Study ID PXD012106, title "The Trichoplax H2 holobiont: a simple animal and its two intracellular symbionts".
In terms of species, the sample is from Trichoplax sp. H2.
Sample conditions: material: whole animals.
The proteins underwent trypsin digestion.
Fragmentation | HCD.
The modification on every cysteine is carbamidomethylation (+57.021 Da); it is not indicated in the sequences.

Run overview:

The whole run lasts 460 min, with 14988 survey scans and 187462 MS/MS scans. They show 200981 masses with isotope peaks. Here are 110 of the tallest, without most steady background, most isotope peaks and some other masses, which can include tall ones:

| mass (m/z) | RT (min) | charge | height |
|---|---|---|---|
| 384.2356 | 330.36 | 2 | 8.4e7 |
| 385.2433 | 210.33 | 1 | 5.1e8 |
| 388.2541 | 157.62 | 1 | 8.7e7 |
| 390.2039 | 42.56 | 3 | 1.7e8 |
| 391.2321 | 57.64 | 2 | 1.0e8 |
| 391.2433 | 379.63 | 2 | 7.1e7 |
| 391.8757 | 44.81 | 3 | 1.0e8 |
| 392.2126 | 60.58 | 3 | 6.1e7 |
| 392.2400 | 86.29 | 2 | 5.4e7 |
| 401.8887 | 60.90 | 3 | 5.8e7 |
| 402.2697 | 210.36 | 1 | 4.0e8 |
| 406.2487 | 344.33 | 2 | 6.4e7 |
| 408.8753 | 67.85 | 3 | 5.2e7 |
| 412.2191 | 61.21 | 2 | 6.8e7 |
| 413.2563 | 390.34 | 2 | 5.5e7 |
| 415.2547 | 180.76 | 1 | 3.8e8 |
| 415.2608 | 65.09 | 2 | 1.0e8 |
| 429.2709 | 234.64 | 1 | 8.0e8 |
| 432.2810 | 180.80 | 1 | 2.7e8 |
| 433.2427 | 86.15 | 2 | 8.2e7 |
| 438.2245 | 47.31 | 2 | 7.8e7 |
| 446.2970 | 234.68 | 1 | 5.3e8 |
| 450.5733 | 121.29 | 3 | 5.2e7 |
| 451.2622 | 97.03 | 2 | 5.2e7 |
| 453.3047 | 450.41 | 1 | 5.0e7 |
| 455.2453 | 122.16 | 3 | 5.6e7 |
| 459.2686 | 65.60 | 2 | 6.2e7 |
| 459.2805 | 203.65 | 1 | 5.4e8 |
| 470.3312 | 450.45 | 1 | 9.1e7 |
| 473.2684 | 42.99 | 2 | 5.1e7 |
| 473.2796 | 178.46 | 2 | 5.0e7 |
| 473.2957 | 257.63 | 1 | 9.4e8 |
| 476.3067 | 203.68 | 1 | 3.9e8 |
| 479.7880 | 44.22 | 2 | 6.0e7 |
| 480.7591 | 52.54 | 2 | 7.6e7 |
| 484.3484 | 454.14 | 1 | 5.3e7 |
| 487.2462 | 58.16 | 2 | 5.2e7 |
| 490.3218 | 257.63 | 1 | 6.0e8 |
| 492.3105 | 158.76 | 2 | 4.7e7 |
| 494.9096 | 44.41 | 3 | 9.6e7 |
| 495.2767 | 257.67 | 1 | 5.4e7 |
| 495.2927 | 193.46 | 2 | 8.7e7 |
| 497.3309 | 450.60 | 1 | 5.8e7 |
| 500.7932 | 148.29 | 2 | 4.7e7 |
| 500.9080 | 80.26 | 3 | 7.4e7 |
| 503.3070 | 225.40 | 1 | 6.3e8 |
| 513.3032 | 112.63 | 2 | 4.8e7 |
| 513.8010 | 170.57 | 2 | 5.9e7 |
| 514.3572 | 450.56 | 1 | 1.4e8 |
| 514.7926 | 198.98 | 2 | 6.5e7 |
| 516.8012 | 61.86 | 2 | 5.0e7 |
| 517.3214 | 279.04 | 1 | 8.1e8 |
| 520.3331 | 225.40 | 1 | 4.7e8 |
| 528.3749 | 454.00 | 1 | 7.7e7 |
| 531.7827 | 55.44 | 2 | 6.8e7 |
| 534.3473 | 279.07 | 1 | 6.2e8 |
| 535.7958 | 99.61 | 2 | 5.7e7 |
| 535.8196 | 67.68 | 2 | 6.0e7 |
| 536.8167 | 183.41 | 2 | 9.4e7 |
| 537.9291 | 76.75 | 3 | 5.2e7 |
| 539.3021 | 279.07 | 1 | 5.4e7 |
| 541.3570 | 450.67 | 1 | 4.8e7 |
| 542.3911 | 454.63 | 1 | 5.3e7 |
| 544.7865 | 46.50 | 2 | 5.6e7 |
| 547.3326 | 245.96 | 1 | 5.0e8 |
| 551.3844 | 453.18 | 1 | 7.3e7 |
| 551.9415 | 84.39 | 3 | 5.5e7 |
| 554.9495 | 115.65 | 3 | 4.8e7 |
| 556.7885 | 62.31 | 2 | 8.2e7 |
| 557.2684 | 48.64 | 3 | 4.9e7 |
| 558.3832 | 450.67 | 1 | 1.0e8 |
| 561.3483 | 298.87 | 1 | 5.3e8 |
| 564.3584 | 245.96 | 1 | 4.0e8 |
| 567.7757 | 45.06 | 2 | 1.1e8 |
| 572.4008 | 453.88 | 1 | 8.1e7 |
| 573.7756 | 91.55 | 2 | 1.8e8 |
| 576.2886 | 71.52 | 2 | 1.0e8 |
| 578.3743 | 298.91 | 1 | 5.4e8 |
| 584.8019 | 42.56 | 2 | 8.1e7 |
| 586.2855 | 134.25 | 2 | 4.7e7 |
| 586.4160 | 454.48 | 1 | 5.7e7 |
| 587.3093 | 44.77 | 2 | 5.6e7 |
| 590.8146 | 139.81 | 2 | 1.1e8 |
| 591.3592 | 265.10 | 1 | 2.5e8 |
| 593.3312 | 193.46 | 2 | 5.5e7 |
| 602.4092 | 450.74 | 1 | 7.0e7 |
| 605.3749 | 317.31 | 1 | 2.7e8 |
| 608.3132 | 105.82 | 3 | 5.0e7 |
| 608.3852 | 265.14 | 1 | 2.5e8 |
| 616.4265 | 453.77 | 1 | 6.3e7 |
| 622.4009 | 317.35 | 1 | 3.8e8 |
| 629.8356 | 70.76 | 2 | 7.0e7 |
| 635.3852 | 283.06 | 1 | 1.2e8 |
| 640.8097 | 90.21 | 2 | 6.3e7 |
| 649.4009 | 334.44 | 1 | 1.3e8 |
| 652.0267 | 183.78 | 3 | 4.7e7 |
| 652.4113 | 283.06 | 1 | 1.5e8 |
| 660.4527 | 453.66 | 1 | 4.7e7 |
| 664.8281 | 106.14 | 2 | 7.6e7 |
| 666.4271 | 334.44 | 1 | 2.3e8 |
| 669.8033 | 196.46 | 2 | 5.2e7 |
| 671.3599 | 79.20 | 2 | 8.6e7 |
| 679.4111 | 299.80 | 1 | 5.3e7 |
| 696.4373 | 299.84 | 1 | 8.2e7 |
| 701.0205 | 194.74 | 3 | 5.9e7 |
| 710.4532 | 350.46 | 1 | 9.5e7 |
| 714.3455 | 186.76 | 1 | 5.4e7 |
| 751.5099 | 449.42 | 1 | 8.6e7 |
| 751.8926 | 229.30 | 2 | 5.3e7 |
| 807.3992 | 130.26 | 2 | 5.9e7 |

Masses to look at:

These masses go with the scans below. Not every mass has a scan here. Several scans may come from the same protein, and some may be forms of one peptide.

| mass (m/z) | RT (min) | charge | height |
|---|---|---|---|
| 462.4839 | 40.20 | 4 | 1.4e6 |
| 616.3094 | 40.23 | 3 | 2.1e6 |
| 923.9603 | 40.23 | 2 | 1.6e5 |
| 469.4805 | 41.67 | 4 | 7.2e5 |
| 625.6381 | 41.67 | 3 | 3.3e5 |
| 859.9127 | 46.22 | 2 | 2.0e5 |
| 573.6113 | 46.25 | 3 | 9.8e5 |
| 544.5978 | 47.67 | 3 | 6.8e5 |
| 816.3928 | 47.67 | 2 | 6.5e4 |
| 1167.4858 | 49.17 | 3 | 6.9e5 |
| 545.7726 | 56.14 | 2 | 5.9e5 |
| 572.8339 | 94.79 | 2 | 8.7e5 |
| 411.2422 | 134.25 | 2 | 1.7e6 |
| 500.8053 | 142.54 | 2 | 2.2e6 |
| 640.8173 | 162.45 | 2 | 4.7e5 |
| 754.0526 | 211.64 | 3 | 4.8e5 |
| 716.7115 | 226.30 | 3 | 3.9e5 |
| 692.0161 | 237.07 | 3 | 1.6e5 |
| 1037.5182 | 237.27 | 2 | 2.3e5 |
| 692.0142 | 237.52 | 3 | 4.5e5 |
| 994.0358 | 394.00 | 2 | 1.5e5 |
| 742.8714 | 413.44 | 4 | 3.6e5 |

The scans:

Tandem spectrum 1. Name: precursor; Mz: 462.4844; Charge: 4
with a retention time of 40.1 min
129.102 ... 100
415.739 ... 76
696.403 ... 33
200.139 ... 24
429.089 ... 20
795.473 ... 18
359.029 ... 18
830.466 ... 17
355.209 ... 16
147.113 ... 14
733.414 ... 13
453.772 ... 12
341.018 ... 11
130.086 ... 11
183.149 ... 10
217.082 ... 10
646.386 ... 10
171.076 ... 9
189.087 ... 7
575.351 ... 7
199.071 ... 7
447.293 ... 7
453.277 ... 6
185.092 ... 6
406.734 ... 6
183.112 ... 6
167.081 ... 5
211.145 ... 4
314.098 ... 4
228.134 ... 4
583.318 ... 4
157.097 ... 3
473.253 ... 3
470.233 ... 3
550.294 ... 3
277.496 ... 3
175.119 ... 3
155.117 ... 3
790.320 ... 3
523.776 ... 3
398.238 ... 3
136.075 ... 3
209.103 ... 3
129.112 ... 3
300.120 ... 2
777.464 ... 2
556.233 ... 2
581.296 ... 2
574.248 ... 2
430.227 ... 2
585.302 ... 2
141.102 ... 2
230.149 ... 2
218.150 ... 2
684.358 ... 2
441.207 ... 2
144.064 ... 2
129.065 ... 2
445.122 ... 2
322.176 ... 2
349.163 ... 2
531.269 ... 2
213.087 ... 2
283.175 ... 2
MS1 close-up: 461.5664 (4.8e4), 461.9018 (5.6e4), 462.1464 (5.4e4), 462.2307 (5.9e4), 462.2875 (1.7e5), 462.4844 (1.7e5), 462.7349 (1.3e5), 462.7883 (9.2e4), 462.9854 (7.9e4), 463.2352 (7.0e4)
Peak labels:
- 147.113: y1
- 447.293: y4
- 575.351: y5
- 646.386: y6
- 733.414: y7
- 830.466: y8
- 415.739: y8 2+
- 277.496: y8 3+
- 473.253: y9 2+
- 523.776: y10 2+
- 581.296: y11 2+
- 228.134: b2
- 585.302: b5
- 129.102: y1-H2O
- 130.086: y1-NH3
- 406.734: y8-H2O 2+
- 200.139: a2
- 300.120: internal DPS
Leading candidate: NLKDNTDTDPSAQATKK
Probability: 99%

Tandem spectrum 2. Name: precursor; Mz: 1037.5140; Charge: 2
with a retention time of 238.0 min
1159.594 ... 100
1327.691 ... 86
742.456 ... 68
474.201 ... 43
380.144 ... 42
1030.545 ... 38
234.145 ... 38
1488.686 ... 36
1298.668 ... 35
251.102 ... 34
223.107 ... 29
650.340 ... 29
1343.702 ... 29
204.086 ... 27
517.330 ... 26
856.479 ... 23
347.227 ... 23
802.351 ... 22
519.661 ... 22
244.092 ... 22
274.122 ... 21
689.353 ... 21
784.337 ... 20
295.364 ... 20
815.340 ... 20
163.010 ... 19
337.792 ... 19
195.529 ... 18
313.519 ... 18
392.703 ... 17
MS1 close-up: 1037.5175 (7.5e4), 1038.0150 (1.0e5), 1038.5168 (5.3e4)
Peak labels:
- 234.145: y2
- 347.227: y3
- 517.330: y5
- 856.479: y8
- 1030.545: y10
- 1159.594: y11
- 1343.702: y13
- 802.351: b8
- 784.337: b8-H2O
- 244.092: internal NE
Leading candidate: SANELSEAIESSNPQGILSK
Probability: 90%

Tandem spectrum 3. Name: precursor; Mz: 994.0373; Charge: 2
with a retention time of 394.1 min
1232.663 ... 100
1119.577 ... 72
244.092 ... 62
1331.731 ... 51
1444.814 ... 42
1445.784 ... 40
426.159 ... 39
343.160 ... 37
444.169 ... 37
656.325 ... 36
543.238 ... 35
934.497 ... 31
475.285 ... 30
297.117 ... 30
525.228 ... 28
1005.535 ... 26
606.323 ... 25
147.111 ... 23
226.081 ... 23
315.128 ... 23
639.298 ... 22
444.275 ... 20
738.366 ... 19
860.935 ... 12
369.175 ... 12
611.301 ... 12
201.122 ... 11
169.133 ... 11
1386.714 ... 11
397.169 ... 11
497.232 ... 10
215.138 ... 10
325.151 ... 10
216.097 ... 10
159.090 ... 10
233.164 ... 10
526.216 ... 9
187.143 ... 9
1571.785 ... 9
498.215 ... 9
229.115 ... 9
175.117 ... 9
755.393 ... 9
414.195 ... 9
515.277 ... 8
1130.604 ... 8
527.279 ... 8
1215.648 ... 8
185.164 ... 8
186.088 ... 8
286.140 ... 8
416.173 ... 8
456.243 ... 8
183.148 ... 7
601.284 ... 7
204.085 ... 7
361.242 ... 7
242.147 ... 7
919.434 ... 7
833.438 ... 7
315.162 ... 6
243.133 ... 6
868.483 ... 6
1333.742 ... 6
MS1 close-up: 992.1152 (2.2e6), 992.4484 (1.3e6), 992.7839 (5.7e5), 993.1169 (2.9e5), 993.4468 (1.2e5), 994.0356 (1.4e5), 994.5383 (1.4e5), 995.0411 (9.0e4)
Peak labels:
- 147.111: y1
- 361.242: y3
- 475.285: y4
- 606.323: y5
- 934.497: y8
- 1005.535: y9
- 1119.577: y10
- 1232.663: y11
- 1331.731: y12
- 1444.814: y13
- 315.128: b3
- 444.169: b4
- 543.238: b5
- 656.325: b6
- 755.393: b7
- 868.483: b8
- 1215.648: y11-NH3
- 297.117: b3-H2O
- 426.159: b4-H2O
- 525.228: b5-H2O
- 526.216: b5-NH3
- 639.298: b6-NH3
- 738.366: b7-NH3
- 416.173: a4
- 186.088: internal AN
- 187.143: internal TI-CO
- 201.122: internal EV-CO
- 215.138: internal TI
- 216.097: internal TN
- 226.081: internal NE-H2O
- 229.115: internal EV
- 244.092: internal NE
- 325.151: internal NEV-H2O
- 343.160: internal NEV
- 414.195: internal ANEV
- 456.243: internal NEVL
Leading candidate: EANEVLVLNATNLMNTIK
Probability: 75%
Other contenders: ENAEVLVLNATNLMNTIK, probability 10%

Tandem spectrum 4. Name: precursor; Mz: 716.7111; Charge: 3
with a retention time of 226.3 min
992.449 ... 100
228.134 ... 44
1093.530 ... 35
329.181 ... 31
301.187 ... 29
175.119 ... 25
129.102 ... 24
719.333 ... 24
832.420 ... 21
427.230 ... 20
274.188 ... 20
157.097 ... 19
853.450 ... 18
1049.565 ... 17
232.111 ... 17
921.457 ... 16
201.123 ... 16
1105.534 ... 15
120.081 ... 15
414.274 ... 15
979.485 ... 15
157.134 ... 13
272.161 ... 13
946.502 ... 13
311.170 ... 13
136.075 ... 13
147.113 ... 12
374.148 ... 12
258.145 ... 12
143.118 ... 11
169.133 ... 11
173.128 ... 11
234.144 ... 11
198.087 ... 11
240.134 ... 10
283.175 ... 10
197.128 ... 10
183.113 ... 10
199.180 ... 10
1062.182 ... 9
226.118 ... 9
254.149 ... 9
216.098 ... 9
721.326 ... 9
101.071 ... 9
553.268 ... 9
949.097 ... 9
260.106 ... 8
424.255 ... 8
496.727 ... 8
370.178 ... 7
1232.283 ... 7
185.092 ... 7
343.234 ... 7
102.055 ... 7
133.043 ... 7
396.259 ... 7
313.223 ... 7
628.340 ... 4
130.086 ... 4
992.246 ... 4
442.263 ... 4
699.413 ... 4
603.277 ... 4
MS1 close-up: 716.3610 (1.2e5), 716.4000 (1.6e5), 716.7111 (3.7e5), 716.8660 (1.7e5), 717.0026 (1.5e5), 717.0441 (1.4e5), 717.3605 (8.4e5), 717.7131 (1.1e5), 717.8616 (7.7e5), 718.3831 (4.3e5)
Peak labels:
- 175.119: y1
- 628.340: y5
- 853.450: y7
- 427.230: y7 2+
- 1049.565: y9
- 157.134: a2
- 101.071: Imm-Q
- 102.055: Imm-E
Leading candidate: IAEETVVEEVPVPQEPVQR
Probability: 60%
Another precursor seems to contribute: GVAINFLTNDDVR, charge 2, m/z 717.38; its peaks: b2 157.097, b3 228.134, y2 274.188, y6 719.333, y7 832.420, y8 979.485, y9 1093.530

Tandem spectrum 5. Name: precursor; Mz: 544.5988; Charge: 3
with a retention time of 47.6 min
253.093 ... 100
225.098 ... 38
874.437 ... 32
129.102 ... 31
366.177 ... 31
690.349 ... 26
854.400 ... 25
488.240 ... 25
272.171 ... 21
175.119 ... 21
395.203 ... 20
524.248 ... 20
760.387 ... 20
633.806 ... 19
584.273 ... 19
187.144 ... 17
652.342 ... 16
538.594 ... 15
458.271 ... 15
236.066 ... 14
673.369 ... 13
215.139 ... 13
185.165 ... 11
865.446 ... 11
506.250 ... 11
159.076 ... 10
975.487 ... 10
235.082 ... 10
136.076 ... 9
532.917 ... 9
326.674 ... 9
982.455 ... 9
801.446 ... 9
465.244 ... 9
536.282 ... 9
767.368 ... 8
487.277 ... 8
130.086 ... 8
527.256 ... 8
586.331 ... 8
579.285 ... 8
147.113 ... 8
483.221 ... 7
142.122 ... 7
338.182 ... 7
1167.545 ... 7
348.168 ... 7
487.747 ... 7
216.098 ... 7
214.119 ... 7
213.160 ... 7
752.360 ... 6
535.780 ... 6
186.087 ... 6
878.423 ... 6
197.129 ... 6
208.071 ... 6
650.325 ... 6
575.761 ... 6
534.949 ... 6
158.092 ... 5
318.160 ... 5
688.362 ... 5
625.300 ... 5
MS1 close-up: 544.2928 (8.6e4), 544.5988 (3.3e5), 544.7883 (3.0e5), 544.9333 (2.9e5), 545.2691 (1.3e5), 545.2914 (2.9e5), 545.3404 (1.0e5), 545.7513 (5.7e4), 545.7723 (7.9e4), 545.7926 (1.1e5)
Peak labels:
- 175.119: y1
- 338.182: y2
- 395.203: y3
- 524.248: y4
- 652.342: y5
- 326.674: y5 2+
- 767.368: y6
- 854.400: y7
- 982.455: y8
- 527.256: y9 2+
- 1167.545: y10
- 584.273: y10 2+
- 633.806: y11 2+
- 690.349: y12 2+
- 253.093: b2
- 366.177: b3
- 465.244: b4
- 579.285: b5
- 650.325: b6
- 158.092: y1-NH3
- 318.160: y5-NH3 2+
- 483.221: y8-NH3 2+
- 575.761: y10-NH3 2+
- 235.082: b2-H2O
- 348.168: b3-H2O
- 225.098: a2
- 538.594: precursor-H2O 3+
- 185.165: internal LV-CO
- 186.087: internal NA
- 213.160: internal LV
- 214.119: internal VN
- 216.098: internal QS
- 136.076: Imm-Y
Leading candidate: DHLVNAQSDKEGYR
Probability: 99%

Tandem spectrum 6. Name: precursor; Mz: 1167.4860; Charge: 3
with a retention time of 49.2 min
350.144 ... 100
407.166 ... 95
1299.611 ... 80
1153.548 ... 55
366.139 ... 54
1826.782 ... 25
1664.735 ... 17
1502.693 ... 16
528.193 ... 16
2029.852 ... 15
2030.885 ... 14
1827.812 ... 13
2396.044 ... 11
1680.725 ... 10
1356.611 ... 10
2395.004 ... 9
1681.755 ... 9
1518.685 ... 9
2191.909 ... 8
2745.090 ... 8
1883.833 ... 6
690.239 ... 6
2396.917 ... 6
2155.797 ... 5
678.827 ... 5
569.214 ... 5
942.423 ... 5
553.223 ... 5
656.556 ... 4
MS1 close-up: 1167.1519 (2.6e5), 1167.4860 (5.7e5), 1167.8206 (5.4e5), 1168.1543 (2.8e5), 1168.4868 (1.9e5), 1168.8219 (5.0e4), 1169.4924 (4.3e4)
Peak labels: none made
Leading candidate: unassigned

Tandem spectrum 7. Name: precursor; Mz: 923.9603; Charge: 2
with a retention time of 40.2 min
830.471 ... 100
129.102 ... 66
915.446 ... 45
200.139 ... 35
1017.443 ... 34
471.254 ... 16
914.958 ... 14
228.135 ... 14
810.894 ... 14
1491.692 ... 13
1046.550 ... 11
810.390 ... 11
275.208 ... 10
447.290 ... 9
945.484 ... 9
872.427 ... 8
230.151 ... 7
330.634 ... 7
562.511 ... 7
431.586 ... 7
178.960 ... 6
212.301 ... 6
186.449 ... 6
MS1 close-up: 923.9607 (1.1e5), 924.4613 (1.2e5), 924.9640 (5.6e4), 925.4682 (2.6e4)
Same neutral mass as scan 1, at another charge and at about the same time. The peaks in common include that scan's b2, y4 and y8.
Peak labels:
- 275.208: y2
- 447.290: y4
- 830.471: y8
- 945.484: y9
- 1046.550: y10
- 1491.692: y14
- 810.390: y15 2+
- 228.135: b2
- 471.254: b4
- 1017.443: b9
- 129.102: y1-H2O
- 200.139: a2
- 914.958: precursor-H2O 2+
- 915.446: precursor-NH3 2+
- 230.151: internal TK
- 810.894: y15 2+ isotope
Leading candidate: NLKDNTDTDPSAQATKK
Probability: 99%

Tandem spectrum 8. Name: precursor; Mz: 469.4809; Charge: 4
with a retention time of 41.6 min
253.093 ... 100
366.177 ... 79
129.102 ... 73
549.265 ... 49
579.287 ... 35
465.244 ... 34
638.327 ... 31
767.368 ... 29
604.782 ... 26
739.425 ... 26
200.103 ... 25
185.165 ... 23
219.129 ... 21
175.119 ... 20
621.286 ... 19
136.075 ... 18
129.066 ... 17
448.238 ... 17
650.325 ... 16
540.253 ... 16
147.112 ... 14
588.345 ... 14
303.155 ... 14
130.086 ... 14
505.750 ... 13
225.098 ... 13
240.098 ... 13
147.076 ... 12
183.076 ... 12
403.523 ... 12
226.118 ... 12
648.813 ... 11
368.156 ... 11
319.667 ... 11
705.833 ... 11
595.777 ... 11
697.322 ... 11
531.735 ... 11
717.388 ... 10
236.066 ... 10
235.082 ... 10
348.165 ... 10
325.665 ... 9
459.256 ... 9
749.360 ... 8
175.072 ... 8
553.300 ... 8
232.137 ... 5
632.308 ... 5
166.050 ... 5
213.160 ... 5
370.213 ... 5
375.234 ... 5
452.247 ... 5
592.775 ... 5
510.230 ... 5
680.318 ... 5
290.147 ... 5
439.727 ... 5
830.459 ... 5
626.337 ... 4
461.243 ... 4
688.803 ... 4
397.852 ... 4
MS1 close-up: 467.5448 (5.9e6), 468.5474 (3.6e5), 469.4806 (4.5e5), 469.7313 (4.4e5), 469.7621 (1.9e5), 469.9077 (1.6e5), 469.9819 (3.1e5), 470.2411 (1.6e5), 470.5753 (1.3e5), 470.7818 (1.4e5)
Relative to scan 5, the neutral mass is about 243.12 Da heavier. Shared peaks include scan 5's b2, b3, b4, b5 and b6. Shifted by that mass, divided by the ion's charge: scan 5's y3 to 638.327 (y5 here), y4 to 767.368 (y6 here), y5 2+ to 448.238 (y7 2+ here), y9 2+ to 648.813 (y11 2+ here), y10 2+ to 705.833 (y12 2+ here).
Peak labels:
- 147.112: y1
- 638.327: y5
- 319.667: y5 2+
- 767.368: y6
- 448.238: y7 2+
- 505.750: y8 2+
- 549.265: y9 2+
- 648.813: y11 2+
- 705.833: y12 2+
- 253.093: b2
- 366.177: b3
- 465.244: b4
- 579.287: b5
- 290.147: b5 2+
- 650.325: b6
- 325.665: b6 2+
- 129.102: y1-H2O
- 130.086: y1-NH3
- 749.360: y6-H2O
- 540.253: y9-H2O 2+
- 604.782: y10-NH3 2+
- 697.322: y12-NH3 2+
- 235.082: b2-H2O
- 348.165: b3-H2O
- 225.098: a2
- 185.165: internal LV-CO
- 200.103: internal AQ
- 213.160: internal LV
- 136.075: Imm-Y
Leading candidate: DHLVNAQSDKEGYRDK
Probability: 99%

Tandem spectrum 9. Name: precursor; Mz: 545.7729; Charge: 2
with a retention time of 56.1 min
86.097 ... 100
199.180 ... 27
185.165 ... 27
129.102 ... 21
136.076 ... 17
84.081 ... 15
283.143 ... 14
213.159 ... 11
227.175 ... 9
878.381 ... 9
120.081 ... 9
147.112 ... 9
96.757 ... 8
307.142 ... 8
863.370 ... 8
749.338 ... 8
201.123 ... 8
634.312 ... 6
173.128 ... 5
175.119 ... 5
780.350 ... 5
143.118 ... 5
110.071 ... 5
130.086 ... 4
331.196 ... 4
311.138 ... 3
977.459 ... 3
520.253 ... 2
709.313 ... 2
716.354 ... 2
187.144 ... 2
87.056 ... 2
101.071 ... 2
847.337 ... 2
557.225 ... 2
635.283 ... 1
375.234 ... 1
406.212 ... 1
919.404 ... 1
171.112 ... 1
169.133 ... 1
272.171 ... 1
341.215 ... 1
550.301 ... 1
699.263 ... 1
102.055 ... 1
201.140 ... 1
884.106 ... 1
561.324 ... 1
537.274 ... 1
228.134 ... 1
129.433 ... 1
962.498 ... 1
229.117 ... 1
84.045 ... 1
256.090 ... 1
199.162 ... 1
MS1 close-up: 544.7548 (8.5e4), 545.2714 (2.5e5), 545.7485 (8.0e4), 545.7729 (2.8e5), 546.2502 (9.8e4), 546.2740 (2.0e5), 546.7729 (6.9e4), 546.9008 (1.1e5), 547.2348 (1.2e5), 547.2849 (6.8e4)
Peak labels:
- 175.119: y1
- 375.234: y3
- 634.312: y6
- 749.338: y7
- 878.381: y8
- 977.459: y9
- 213.159: b2
- 185.165: a2
- 173.128: internal VT-CO
- 201.123: internal VT
- 229.117: internal VE
- 84.045: Imm-E-H2O
- 86.097: Imm-L/I
- 102.055: Imm-E
Leading candidate: IVEDGSDVTR
Probability: 90%
Another precursor seems to contribute: ILNNDNVCK, charge 2, m/z 545.27; its peaks: y1 147.112, b2 227.175, y2 307.142, b3 341.215, y3 406.212, y4 520.253, y5 635.283, y7 863.370

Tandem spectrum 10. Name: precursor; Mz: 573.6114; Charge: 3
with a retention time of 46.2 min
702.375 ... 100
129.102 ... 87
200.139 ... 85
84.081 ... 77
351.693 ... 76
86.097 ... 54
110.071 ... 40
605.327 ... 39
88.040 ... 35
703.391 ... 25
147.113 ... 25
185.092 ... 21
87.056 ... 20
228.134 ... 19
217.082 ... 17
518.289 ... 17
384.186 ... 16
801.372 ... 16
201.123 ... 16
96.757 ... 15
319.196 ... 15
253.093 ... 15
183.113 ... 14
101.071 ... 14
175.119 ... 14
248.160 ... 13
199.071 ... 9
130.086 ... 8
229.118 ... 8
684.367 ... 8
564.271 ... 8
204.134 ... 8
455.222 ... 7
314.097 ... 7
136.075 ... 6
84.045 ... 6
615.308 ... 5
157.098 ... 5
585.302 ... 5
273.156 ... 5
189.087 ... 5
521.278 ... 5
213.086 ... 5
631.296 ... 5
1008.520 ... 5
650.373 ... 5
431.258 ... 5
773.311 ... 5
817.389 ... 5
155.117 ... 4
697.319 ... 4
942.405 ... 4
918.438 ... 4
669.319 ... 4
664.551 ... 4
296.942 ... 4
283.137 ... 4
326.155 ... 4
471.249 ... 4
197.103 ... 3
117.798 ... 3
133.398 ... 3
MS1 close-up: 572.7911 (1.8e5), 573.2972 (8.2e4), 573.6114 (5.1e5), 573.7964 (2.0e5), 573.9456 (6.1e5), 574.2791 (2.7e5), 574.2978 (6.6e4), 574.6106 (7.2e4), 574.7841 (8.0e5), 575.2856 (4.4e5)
Compared with scan 7, this peptide measures about 128.09 Da lighter. Recurring here: that scan's b2 and b4. Shifted by that mass: scan 7's y2 to 147.113 (y1 here), y4 to 319.196 (y3 here), y8 to 702.375 (y7 here), y9 to 817.389 (y8 here), y10 to 918.438 (y9 here).
Peak labels:
- 147.113: y1
- 248.160: y2
- 319.196: y3
- 518.289: y5
- 605.327: y6
- 702.375: y7
- 351.693: y7 2+
- 817.389: y8
- 918.438: y9
- 228.134: b2
- 471.249: b4
- 585.302: b5
- 801.372: b7
- 129.102: y1-H2O
- 130.086: y1-NH3
- 684.367: y7-H2O
- 669.319: b6-NH3
- 87.056: a1
- 200.139: a2
- 157.098: internal PS-CO
- 185.092: internal PS
- 189.087: internal TD-CO
- 199.071: internal TD-H2O
- 213.086: internal DP
- 217.082: internal TD
- 384.186: internal PSAQ
- 455.222: internal PSAQA
- 84.045: Imm-Q-NH3
- 84.081: Imm-K-NH3
- 86.097: Imm-L/I
- 88.040: Imm-D
- 101.071: Imm-Q
Leading candidate: NLKDNTDTDPSAQATK
Probability: 99%

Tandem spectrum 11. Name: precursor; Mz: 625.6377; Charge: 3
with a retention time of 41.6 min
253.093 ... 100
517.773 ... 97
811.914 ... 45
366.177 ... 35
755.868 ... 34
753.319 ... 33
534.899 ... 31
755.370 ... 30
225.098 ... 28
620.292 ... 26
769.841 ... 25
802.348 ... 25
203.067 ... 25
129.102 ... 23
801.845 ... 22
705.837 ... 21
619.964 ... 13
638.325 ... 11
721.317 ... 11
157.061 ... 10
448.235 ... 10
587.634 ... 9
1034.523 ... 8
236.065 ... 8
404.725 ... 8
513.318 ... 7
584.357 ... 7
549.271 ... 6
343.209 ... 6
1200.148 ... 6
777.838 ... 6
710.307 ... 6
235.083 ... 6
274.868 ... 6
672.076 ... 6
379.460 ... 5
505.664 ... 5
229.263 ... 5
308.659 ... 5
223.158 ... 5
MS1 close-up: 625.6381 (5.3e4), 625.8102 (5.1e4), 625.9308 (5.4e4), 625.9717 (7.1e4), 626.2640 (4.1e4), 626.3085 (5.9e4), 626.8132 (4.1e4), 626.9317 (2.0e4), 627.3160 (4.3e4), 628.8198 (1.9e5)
The same neutral mass as scan 8, in a different charge state and at about the same time. Recurring here: scan 8's b2, b3, y5, y7 2+, y9 2+ and y12 2+.
Peak labels:
- 638.325: y5
- 448.235: y7 2+
- 549.271: y9 2+
- 705.837: y12 2+
- 755.370: y13 2+
- 811.914: y14 2+
- 253.093: b2
- 366.177: b3
- 129.102: y1-H2O
- 235.083: b2-H2O
- 225.098: a2
- 619.964: precursor-NH3 3+
- 755.868: y13 2+ isotope
Leading candidate: DHLVNAQSDKEGYRDK
Probability: 90%

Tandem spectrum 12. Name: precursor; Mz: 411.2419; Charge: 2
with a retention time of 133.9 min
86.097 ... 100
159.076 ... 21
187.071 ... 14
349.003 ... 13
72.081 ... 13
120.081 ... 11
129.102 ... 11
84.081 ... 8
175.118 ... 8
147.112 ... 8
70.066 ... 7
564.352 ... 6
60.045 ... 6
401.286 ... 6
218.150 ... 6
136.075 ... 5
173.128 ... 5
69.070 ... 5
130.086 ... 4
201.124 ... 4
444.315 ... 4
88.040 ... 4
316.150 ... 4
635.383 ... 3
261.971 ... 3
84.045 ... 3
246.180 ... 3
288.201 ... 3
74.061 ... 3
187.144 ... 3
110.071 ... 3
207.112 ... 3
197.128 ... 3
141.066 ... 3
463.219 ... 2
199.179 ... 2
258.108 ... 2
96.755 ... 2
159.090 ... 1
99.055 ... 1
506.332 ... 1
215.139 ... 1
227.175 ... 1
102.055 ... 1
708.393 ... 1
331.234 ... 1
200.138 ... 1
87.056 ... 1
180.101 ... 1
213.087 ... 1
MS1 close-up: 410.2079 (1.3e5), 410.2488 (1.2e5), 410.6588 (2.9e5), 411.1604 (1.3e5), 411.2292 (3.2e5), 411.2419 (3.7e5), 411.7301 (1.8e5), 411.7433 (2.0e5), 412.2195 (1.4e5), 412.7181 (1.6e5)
Peak labels:
- 147.112: y1
- 246.180: y2
- 506.332: y4
- 708.393: y6
- 201.124: b2
- 316.150: b3
- 129.102: y1-H2O
- 130.086: y1-NH3
- 173.128: a2
- 463.219: internal SDLF
- 60.045: Imm-S
- 72.081: Imm-V
- 84.081: Imm-K-NH3
- 86.097: Imm-L/I
- 88.040: Imm-D
- 120.081: Imm-F
Leading candidate: ISDLFVK
Probability: 95%

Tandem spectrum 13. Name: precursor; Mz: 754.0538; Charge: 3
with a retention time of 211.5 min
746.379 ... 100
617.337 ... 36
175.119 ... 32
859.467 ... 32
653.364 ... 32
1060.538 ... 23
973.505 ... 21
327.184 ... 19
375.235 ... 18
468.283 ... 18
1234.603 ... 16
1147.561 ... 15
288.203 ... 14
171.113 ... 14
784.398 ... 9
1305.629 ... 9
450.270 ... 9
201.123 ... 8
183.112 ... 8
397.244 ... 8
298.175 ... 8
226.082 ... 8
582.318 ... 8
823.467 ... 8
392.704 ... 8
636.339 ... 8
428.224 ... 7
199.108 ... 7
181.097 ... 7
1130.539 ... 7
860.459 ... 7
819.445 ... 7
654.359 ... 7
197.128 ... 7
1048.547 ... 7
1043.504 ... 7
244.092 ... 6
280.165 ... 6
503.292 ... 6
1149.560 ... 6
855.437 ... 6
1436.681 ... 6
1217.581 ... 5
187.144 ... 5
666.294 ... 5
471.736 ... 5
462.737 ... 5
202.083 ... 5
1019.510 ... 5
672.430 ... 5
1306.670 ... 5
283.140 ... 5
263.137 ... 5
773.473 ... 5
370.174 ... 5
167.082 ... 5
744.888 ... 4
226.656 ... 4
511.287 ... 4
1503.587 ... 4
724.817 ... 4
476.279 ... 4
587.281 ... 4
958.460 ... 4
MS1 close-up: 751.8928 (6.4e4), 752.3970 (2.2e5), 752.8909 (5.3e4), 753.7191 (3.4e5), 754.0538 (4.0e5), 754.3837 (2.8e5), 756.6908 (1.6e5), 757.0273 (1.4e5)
Peak labels:
- 175.119: y1
- 288.203: y2
- 375.235: y3
- 503.292: y4
- 617.337: y5
- 746.379: y6
- 859.467: y7
- 973.505: y8
- 1060.538: y9
- 1147.561: y10
- 1234.603: y11
- 1305.629: y12
- 1436.681: y13
- 171.113: b2
- 468.283: b5
- 823.467: b9
- 1043.504: y9-NH3
- 1130.539: y10-NH3
- 1217.581: y11-NH3
- 450.270: b5-H2O
- 181.097: internal PT-H2O
- 183.112: internal TV-H2O
- 199.108: internal PT
- 201.123: internal TV
- 202.083: internal SN
- 226.082: internal EN-H2O
- 244.092: internal EN
- 280.165: internal PTV-H2O
- 298.175: internal PTV
- 397.244: internal PTVV
- 511.287: internal PTVVN
Leading candidate: VAPTVVNAAMASSSNIENQSIR at M+1
Probability: 99%

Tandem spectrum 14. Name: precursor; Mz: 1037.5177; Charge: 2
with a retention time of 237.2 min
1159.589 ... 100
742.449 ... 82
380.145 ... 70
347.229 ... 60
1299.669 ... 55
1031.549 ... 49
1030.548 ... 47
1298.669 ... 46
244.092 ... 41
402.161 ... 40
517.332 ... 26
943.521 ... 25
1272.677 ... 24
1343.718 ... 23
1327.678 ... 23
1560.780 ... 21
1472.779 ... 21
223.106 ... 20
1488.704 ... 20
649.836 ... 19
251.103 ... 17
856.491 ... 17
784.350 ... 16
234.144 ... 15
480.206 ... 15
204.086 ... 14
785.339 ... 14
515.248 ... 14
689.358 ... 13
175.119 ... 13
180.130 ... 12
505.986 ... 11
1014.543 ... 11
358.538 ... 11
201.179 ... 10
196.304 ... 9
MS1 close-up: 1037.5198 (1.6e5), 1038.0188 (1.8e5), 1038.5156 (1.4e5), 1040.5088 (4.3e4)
The same precursor as scan 2. The peaks in common include that scan's y2, y3, y5, y8, y10, y11 and y13.
Peak labels:
- 234.144: y2
- 347.229: y3
- 517.332: y5
- 742.449: y7
- 856.491: y8
- 943.521: y9
- 1030.548: y10
- 1159.589: y11
- 1272.677: y12
- 1343.718: y13
- 1472.779: y14
- 402.161: b4
- 515.248: b5
- 784.350: b8-H2O
- 785.339: b8-NH3
- 244.092: internal NE
- 1031.549: y10 isotope
Leading candidate: SANELSEAIESSNPQGILSK
Probability: 99%

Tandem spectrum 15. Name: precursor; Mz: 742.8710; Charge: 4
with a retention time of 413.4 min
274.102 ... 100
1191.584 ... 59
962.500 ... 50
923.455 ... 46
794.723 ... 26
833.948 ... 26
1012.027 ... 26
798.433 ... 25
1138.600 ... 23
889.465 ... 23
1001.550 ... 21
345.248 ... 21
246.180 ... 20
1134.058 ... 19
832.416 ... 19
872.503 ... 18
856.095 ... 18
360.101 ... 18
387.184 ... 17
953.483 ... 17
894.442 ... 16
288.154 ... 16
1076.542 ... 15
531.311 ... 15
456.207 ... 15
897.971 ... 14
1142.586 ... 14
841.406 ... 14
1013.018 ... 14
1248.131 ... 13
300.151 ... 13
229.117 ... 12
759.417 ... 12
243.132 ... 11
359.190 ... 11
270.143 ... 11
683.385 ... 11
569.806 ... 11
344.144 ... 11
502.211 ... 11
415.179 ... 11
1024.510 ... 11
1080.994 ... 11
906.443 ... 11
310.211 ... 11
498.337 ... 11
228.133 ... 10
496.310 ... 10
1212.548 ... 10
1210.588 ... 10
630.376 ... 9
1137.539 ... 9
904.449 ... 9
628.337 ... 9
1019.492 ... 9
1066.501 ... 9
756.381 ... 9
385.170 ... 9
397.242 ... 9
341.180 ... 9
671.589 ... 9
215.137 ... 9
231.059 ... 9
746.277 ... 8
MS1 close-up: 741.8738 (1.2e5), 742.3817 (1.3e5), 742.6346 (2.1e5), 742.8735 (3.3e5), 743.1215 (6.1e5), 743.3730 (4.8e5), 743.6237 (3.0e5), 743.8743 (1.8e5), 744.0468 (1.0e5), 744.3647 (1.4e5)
Peak labels:
- 246.180: y2
- 345.248: y3
- 531.311: y5
- 630.376: y6
- 759.417: y7
- 872.503: y8
- 1001.550: y9
- 1138.600: y10
- 569.806: y10 2+
- 683.385: y12 2+
- 798.433: y14 2+
- 833.948: y15 2+
- 897.971: y16 2+
- 962.500: y17 2+
- 1012.027: y18 2+
- 1076.542: y19 2+
- 1134.058: y20 2+
- 756.381: y20 3+
- 1191.584: y21 2+
- 794.723: y21 3+
- 1248.131: y22 2+
- 832.416: y22 3+
- 856.095: y23 3+
- 894.442: y24 3+
- 923.455: y25 3+
- 288.154: b3
- 889.465: y16-NH3 2+
- 953.483: y17-H2O 2+
- 270.143: b3-H2O
- 385.170: b4-H2O
- 456.207: b5-H2O
- 215.137: internal EL-CO
- 229.117: internal LD
- 231.059: internal DD
- 243.132: internal EL
- 274.102: internal SDA
- 300.151: internal DAL
- 341.180: internal TEK-H2O
- 344.144: internal LDD
- 359.190: internal TEK
- 360.101: internal DDE
- 387.184: internal LSDA
- 415.179: internal DALD
Leading candidate: SLSDALDDEVEQATEKVHELEVADVVK
Probability: 99%

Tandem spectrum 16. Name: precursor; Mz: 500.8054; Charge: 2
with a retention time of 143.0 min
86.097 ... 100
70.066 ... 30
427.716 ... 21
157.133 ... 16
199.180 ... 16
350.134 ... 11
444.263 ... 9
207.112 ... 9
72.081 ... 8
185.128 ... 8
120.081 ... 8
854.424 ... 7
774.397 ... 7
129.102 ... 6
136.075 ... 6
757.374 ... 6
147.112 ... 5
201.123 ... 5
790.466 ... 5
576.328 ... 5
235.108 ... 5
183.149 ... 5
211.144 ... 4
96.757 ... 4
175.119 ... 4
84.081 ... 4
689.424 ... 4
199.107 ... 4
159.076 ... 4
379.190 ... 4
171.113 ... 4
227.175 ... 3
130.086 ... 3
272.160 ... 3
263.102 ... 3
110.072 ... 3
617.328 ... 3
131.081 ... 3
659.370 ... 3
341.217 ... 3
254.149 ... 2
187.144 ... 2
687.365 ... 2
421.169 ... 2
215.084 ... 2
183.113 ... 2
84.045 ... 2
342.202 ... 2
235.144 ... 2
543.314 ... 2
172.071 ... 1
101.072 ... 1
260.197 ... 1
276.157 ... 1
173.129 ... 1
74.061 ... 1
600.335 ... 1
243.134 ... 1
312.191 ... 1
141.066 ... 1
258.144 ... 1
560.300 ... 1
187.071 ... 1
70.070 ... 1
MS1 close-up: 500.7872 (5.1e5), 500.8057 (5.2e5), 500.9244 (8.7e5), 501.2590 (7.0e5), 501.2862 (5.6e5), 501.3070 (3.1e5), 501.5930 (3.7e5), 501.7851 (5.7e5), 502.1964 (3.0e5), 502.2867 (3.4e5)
Peak labels:
- 147.112: y1
- 260.197: y2
- 576.328: y5
- 689.424: y6
- 790.466: y7
- 444.263: y8 2+
- 211.144: b2
- 312.191: b3
- 129.102: y1-H2O
- 130.086: y1-NH3
- 183.149: a2
- 171.113: internal PT-CO
- 173.129: internal IS-CO
- 183.113: internal IS-H2O
- 199.107: internal PT
- 201.123: internal IS
- 70.066: Imm-P
- 74.061: Imm-T
- 84.045: Imm-Q-NH3
- 84.081: Imm-K-NH3
- 86.097: Imm-L/I
- 101.072: Imm-Q
Leading candidate: LPTISTQLK
Probability: 99%

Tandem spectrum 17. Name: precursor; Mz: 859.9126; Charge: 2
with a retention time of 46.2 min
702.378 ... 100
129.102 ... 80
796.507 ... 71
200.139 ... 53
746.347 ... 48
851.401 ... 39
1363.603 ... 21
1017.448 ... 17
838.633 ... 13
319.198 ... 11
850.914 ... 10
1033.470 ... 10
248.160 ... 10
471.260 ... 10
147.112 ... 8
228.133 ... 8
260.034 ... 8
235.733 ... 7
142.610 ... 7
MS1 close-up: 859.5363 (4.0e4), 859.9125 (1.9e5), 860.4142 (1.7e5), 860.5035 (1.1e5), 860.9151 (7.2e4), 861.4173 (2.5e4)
Same neutral mass as scan 10, in a different charge state and at about the same time. The peaks in common include scan 10's b2, b4, y1, y2, y3 and y7.
Peak labels:
- 147.112: y1
- 248.160: y2
- 319.198: y3
- 702.378: y7
- 1033.470: y10
- 1363.603: y13
- 746.347: y14 2+
- 228.133: b2
- 471.260: b4
- 1017.448: b9
- 129.102: y1-H2O
- 200.139: a2
- 850.914: precursor-H2O 2+
- 851.401: precursor-NH3 2+
Leading candidate: NLKDNTDTDPSAQATK
Probability: 99%

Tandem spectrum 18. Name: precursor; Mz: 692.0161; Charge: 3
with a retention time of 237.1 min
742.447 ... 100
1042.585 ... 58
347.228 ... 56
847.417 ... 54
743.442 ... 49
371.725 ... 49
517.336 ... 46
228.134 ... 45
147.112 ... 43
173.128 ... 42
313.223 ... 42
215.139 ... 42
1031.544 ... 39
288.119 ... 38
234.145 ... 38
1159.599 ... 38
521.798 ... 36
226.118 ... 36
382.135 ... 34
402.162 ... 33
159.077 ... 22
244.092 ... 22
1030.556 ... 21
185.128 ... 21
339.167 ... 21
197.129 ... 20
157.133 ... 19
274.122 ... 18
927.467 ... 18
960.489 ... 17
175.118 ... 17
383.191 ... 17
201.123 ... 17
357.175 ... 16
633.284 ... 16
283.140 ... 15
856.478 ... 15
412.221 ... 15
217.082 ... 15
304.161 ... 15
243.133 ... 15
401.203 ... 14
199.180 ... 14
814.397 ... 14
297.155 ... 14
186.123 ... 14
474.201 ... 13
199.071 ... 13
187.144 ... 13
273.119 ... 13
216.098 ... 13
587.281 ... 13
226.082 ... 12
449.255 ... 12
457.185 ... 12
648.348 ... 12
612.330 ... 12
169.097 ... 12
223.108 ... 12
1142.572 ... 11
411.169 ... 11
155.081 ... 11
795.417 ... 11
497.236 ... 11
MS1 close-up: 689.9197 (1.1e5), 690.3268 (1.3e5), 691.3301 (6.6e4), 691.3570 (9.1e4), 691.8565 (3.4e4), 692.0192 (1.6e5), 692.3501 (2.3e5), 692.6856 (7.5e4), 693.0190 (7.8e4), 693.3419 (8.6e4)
The same neutral mass as scan 14, at another charge and at about the same time. Shared peaks include scan 14's b4, y2, y3, y5, y7, y8, y10 and y11.
Peak labels:
- 147.112: y1
- 234.145: y2
- 347.228: y3
- 517.336: y5
- 742.447: y7
- 371.725: y7 2+
- 856.478: y8
- 1030.556: y10
- 1159.599: y11
- 159.077: b2
- 273.119: b3
- 402.162: b4
- 1142.572: y11-NH3
- 497.236: b5-H2O
- 283.140: internal PQG
- 288.119: internal SEA
- 339.167: internal NEL-H2O
- 357.175: internal NEL
- 401.203: internal LSEA
Leading candidate: SANELSEAIESSNPQGILSK
Probability: 99%

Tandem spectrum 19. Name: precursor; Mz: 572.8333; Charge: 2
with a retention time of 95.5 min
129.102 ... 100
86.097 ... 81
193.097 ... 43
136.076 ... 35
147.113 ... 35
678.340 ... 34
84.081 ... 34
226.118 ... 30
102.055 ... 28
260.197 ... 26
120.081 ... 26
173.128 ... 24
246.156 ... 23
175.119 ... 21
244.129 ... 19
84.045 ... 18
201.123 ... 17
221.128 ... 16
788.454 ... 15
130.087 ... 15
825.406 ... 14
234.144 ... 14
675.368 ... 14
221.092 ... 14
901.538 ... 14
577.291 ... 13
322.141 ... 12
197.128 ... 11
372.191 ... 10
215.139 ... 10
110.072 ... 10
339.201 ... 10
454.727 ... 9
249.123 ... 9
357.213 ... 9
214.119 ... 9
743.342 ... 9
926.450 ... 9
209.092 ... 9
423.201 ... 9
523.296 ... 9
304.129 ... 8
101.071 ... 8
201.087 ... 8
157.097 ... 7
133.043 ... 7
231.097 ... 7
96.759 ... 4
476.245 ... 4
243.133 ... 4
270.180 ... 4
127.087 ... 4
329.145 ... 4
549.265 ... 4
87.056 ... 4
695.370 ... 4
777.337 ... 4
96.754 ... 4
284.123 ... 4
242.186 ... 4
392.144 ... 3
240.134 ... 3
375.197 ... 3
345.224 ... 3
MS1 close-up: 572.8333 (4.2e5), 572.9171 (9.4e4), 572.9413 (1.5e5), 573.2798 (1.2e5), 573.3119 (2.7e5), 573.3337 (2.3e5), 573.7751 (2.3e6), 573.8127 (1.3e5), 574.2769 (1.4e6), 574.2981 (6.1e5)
Peak labels:
- 147.113: y1
- 234.144: y2
- 675.368: y6
- 788.454: y7
- 901.538: y8
- 244.129: b2
- 357.213: b3
- 129.102: y1-H2O
- 130.087: y1-NH3
- 226.118: b2-H2O
- 339.201: b3-H2O
- 695.370: b6-H2O
- 84.045: Imm-E-H2O
- 84.081: Imm-K-NH3
- 86.097: Imm-L/I
- 87.056: Imm-N
- 102.055: Imm-E
Leading candidate: DKLIENVVSK
Probability: 99%
Another precursor seems to contribute: GYTFTTTAER, charge 2, m/z 573.77; its peaks: y1 175.119, b2 221.092, b3 322.141, y3 375.197, y4 476.245, y5 577.291, y6 678.340, y7 825.406

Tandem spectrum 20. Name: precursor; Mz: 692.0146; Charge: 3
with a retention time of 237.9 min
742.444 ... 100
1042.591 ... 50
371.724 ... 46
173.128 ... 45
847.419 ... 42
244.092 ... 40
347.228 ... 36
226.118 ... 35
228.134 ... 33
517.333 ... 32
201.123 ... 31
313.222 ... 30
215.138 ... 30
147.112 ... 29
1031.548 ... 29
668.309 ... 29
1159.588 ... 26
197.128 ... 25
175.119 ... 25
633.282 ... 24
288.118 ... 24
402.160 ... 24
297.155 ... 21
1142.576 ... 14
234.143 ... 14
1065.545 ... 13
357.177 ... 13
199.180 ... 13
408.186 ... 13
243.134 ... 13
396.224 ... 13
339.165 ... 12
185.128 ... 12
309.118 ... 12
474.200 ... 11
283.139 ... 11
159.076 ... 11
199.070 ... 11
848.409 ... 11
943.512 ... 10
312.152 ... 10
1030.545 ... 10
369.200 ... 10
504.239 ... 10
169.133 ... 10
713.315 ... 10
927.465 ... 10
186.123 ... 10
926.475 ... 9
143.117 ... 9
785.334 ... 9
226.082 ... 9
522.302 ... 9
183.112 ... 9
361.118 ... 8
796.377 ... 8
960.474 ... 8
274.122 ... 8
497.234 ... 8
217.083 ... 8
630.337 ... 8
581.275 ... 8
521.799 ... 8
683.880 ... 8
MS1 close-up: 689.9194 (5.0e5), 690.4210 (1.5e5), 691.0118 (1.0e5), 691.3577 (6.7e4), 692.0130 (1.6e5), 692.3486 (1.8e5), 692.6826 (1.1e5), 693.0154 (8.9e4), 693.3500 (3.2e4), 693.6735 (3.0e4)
The same neutral mass as scan 14, in a different charge state. Recurring here: that scan's b4, y2, y3, y5, y7, y9, y10 and y11.
Peak labels:
- 147.112: y1
- 234.143: y2
- 347.228: y3
- 517.333: y5
- 742.444: y7
- 371.724: y7 2+
- 943.512: y9
- 1030.545: y10
- 1159.588: y11
- 159.076: b2
- 402.160: b4
- 497.234: b5-H2O
- 713.315: b7-H2O
- 785.334: b8-NH3
- 283.139: internal PQG
- 288.118: internal SEA
- 339.165: internal NEL-H2O
- 357.177: internal NEL
- 396.224: internal PQGI
Leading candidate: SANELSEAIESSNPQGILSK
Probability: 99%

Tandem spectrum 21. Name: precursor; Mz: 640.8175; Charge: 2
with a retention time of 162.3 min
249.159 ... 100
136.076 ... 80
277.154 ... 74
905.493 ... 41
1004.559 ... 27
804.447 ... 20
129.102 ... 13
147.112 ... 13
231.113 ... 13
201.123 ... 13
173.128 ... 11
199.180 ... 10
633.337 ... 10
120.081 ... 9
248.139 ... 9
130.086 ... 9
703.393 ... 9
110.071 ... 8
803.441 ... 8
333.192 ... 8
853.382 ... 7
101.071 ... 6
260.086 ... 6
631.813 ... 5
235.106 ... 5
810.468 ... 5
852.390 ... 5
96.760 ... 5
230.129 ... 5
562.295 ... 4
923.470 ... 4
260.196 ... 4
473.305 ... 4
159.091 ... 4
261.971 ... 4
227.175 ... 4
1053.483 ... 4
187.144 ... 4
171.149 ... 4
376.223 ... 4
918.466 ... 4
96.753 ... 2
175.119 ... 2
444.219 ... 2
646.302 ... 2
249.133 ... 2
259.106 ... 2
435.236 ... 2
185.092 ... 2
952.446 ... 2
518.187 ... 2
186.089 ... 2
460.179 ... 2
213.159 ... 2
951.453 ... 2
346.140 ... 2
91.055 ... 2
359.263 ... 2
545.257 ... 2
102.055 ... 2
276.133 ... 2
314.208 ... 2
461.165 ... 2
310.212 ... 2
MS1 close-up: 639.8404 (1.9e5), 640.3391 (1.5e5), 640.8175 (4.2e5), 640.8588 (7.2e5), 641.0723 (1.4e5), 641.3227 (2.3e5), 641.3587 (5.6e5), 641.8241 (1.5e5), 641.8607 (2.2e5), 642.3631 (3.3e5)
Peak labels:
- 147.112: y1
- 333.192: y2
- 562.295: y4
- 633.337: y5
- 803.441: y7
- 918.466: y8
- 276.133: b2
- 129.102: y1-H2O
- 130.086: y1-NH3
- 444.219: y3-NH3
- 259.106: b2-NH3
- 346.140: b3-NH3
- 460.179: b4-H2O
- 461.165: b4-NH3
- 518.187: b5-NH3
- 101.071: a1
- 248.139: a2
- 631.813: precursor-H2O 2+
- 120.081: Imm-F
- 159.091: Imm-W
Leading candidate: QFSDGIATQWK
Probability: 99%
Another precursor seems to contribute: YLVTTTENVLK, charge 2, m/z 640.86; its peaks: y2 260.196, b2 277.154, y3 359.263, b3 376.223, y4 473.305, y6 703.393, y7 804.447, y8 905.493, y9 1004.559

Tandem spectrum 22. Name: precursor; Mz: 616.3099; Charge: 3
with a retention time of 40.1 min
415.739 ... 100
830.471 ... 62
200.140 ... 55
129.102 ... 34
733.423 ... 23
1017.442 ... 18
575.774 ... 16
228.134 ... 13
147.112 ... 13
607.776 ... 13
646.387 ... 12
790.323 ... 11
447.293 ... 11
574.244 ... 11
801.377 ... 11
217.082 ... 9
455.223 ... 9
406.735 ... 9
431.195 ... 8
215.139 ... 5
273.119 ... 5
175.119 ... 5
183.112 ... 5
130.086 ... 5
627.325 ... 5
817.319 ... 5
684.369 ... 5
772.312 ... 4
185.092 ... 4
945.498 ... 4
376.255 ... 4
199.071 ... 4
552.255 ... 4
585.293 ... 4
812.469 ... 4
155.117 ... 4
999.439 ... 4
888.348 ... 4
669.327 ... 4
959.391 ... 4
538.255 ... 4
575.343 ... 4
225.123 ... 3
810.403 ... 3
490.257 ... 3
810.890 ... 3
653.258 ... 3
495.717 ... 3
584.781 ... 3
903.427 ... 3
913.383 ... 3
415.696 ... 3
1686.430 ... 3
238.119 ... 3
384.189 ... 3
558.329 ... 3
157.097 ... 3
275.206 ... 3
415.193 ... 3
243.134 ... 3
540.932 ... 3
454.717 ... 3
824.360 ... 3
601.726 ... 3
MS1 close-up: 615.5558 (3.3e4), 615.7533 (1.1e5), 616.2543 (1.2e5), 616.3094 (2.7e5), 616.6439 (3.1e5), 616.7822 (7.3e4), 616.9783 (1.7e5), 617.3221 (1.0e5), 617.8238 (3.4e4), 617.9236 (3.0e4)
The same neutral mass as scan 1, at another charge and at about the same time. Recurring here: scan 1's b5, y1, y4, y5, y6, y7, y8 and y8 2+.
Peak labels:
- 147.112: y1
- 275.206: y2
- 376.255: y3
- 447.293: y4
- 575.343: y5
- 646.387: y6
- 733.423: y7
- 830.471: y8
- 415.739: y8 2+
- 945.498: y9
- 810.403: y15 2+
- 228.134: b2
- 585.293: b5
- 801.377: b7
- 1017.442: b9
- 129.102: y1-H2O
- 130.086: y1-NH3
- 558.329: y5-NH3
- 812.469: y8-H2O
- 406.735: y8-H2O 2+
- 669.327: b6-NH3
- 999.439: b9-H2O
- 200.140: a2
- 157.097: internal PS-CO
- 185.092: internal PS
- 199.071: internal TD-H2O
- 217.082: internal TD
- 384.189: internal PSAQ
- 455.223: internal PSAQA
Leading candidate: NLKDNTDTDPSAQATKK
Probability: 99%

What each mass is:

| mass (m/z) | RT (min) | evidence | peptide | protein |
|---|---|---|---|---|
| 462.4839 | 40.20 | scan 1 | NLKDNTDTDPSAQATKK | Vinculin (B3RLT1) |
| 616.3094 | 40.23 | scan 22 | NLKDNTDTDPSAQATKK | Vinculin (B3RLT1) |
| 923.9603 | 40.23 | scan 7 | NLKDNTDTDPSAQATKK | Vinculin (B3RLT1) |
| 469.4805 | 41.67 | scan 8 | DHLVNAQSDKEGYRDK | Vinculin (B3RLT1) |
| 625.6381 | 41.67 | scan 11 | DHLVNAQSDKEGYRDK | Vinculin (B3RLT1) |
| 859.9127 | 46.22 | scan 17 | NLKDNTDTDPSAQATK | Vinculin (B3RLT1) |
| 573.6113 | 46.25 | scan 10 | NLKDNTDTDPSAQATK | Vinculin (B3RLT1) |
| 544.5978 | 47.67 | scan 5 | DHLVNAQSDKEGYR | Vinculin (B3RLT1) |
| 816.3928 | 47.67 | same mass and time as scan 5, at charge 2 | DHLVNAQSDKEGYR | Vinculin (B3RLT1) |
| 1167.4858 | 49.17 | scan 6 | no label | - |
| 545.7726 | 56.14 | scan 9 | IVEDGSDVTR | Vinculin (B3RLT1) |
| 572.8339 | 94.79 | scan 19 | DKLIENVVSK | Vinculin (B3RLT1) |
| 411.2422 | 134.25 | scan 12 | ISDLFVK | Vinculin (B3RLT1) |
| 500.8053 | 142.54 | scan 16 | LPTISTQLK | Vinculin (B3RLT1) |
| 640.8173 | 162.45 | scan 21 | QFSDGIATQWK | Vinculin (B3RLT1) |
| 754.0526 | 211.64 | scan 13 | VAPTVVNAAMASSSNIENQSIR at M+1 | Vinculin (B3RLT1) |
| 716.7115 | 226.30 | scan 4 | IAEETVVEEVPVPQEPVQR (uncertain) | Vinculin (B3RLT1), if the peptide is right |
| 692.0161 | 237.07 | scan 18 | SANELSEAIESSNPQGILSK | Vinculin (B3RLT1) |
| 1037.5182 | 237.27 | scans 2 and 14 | SANELSEAIESSNPQGILSK | Vinculin (B3RLT1) |
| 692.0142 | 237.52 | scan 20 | SANELSEAIESSNPQGILSK | Vinculin (B3RLT1) |
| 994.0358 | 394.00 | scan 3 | EANEVLVLNATNLMNTIK (uncertain) | Vinculin (B3RLT1), if the peptide is right |
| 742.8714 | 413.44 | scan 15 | SLSDALDDEVEQATEKVHELEVADVVK | Vinculin (B3RLT1) |

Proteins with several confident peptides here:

- Scans 1, 2, 5, 7, 8, 9, 10, 11, 12, 13, 14, 15, 16, 17, 18, 19, 20, 21 and 22: 12 peptides of Vinculin (TRIADDRAFT_52110, B3RLT1, Trichoplax adhaerens). These scans cover residues 273-296, 325-341, 435-467, 497-516, 598-624, 741-750, 763-769 and 794-802 of its 871 residues. Scans 3 and 4 may belong here too.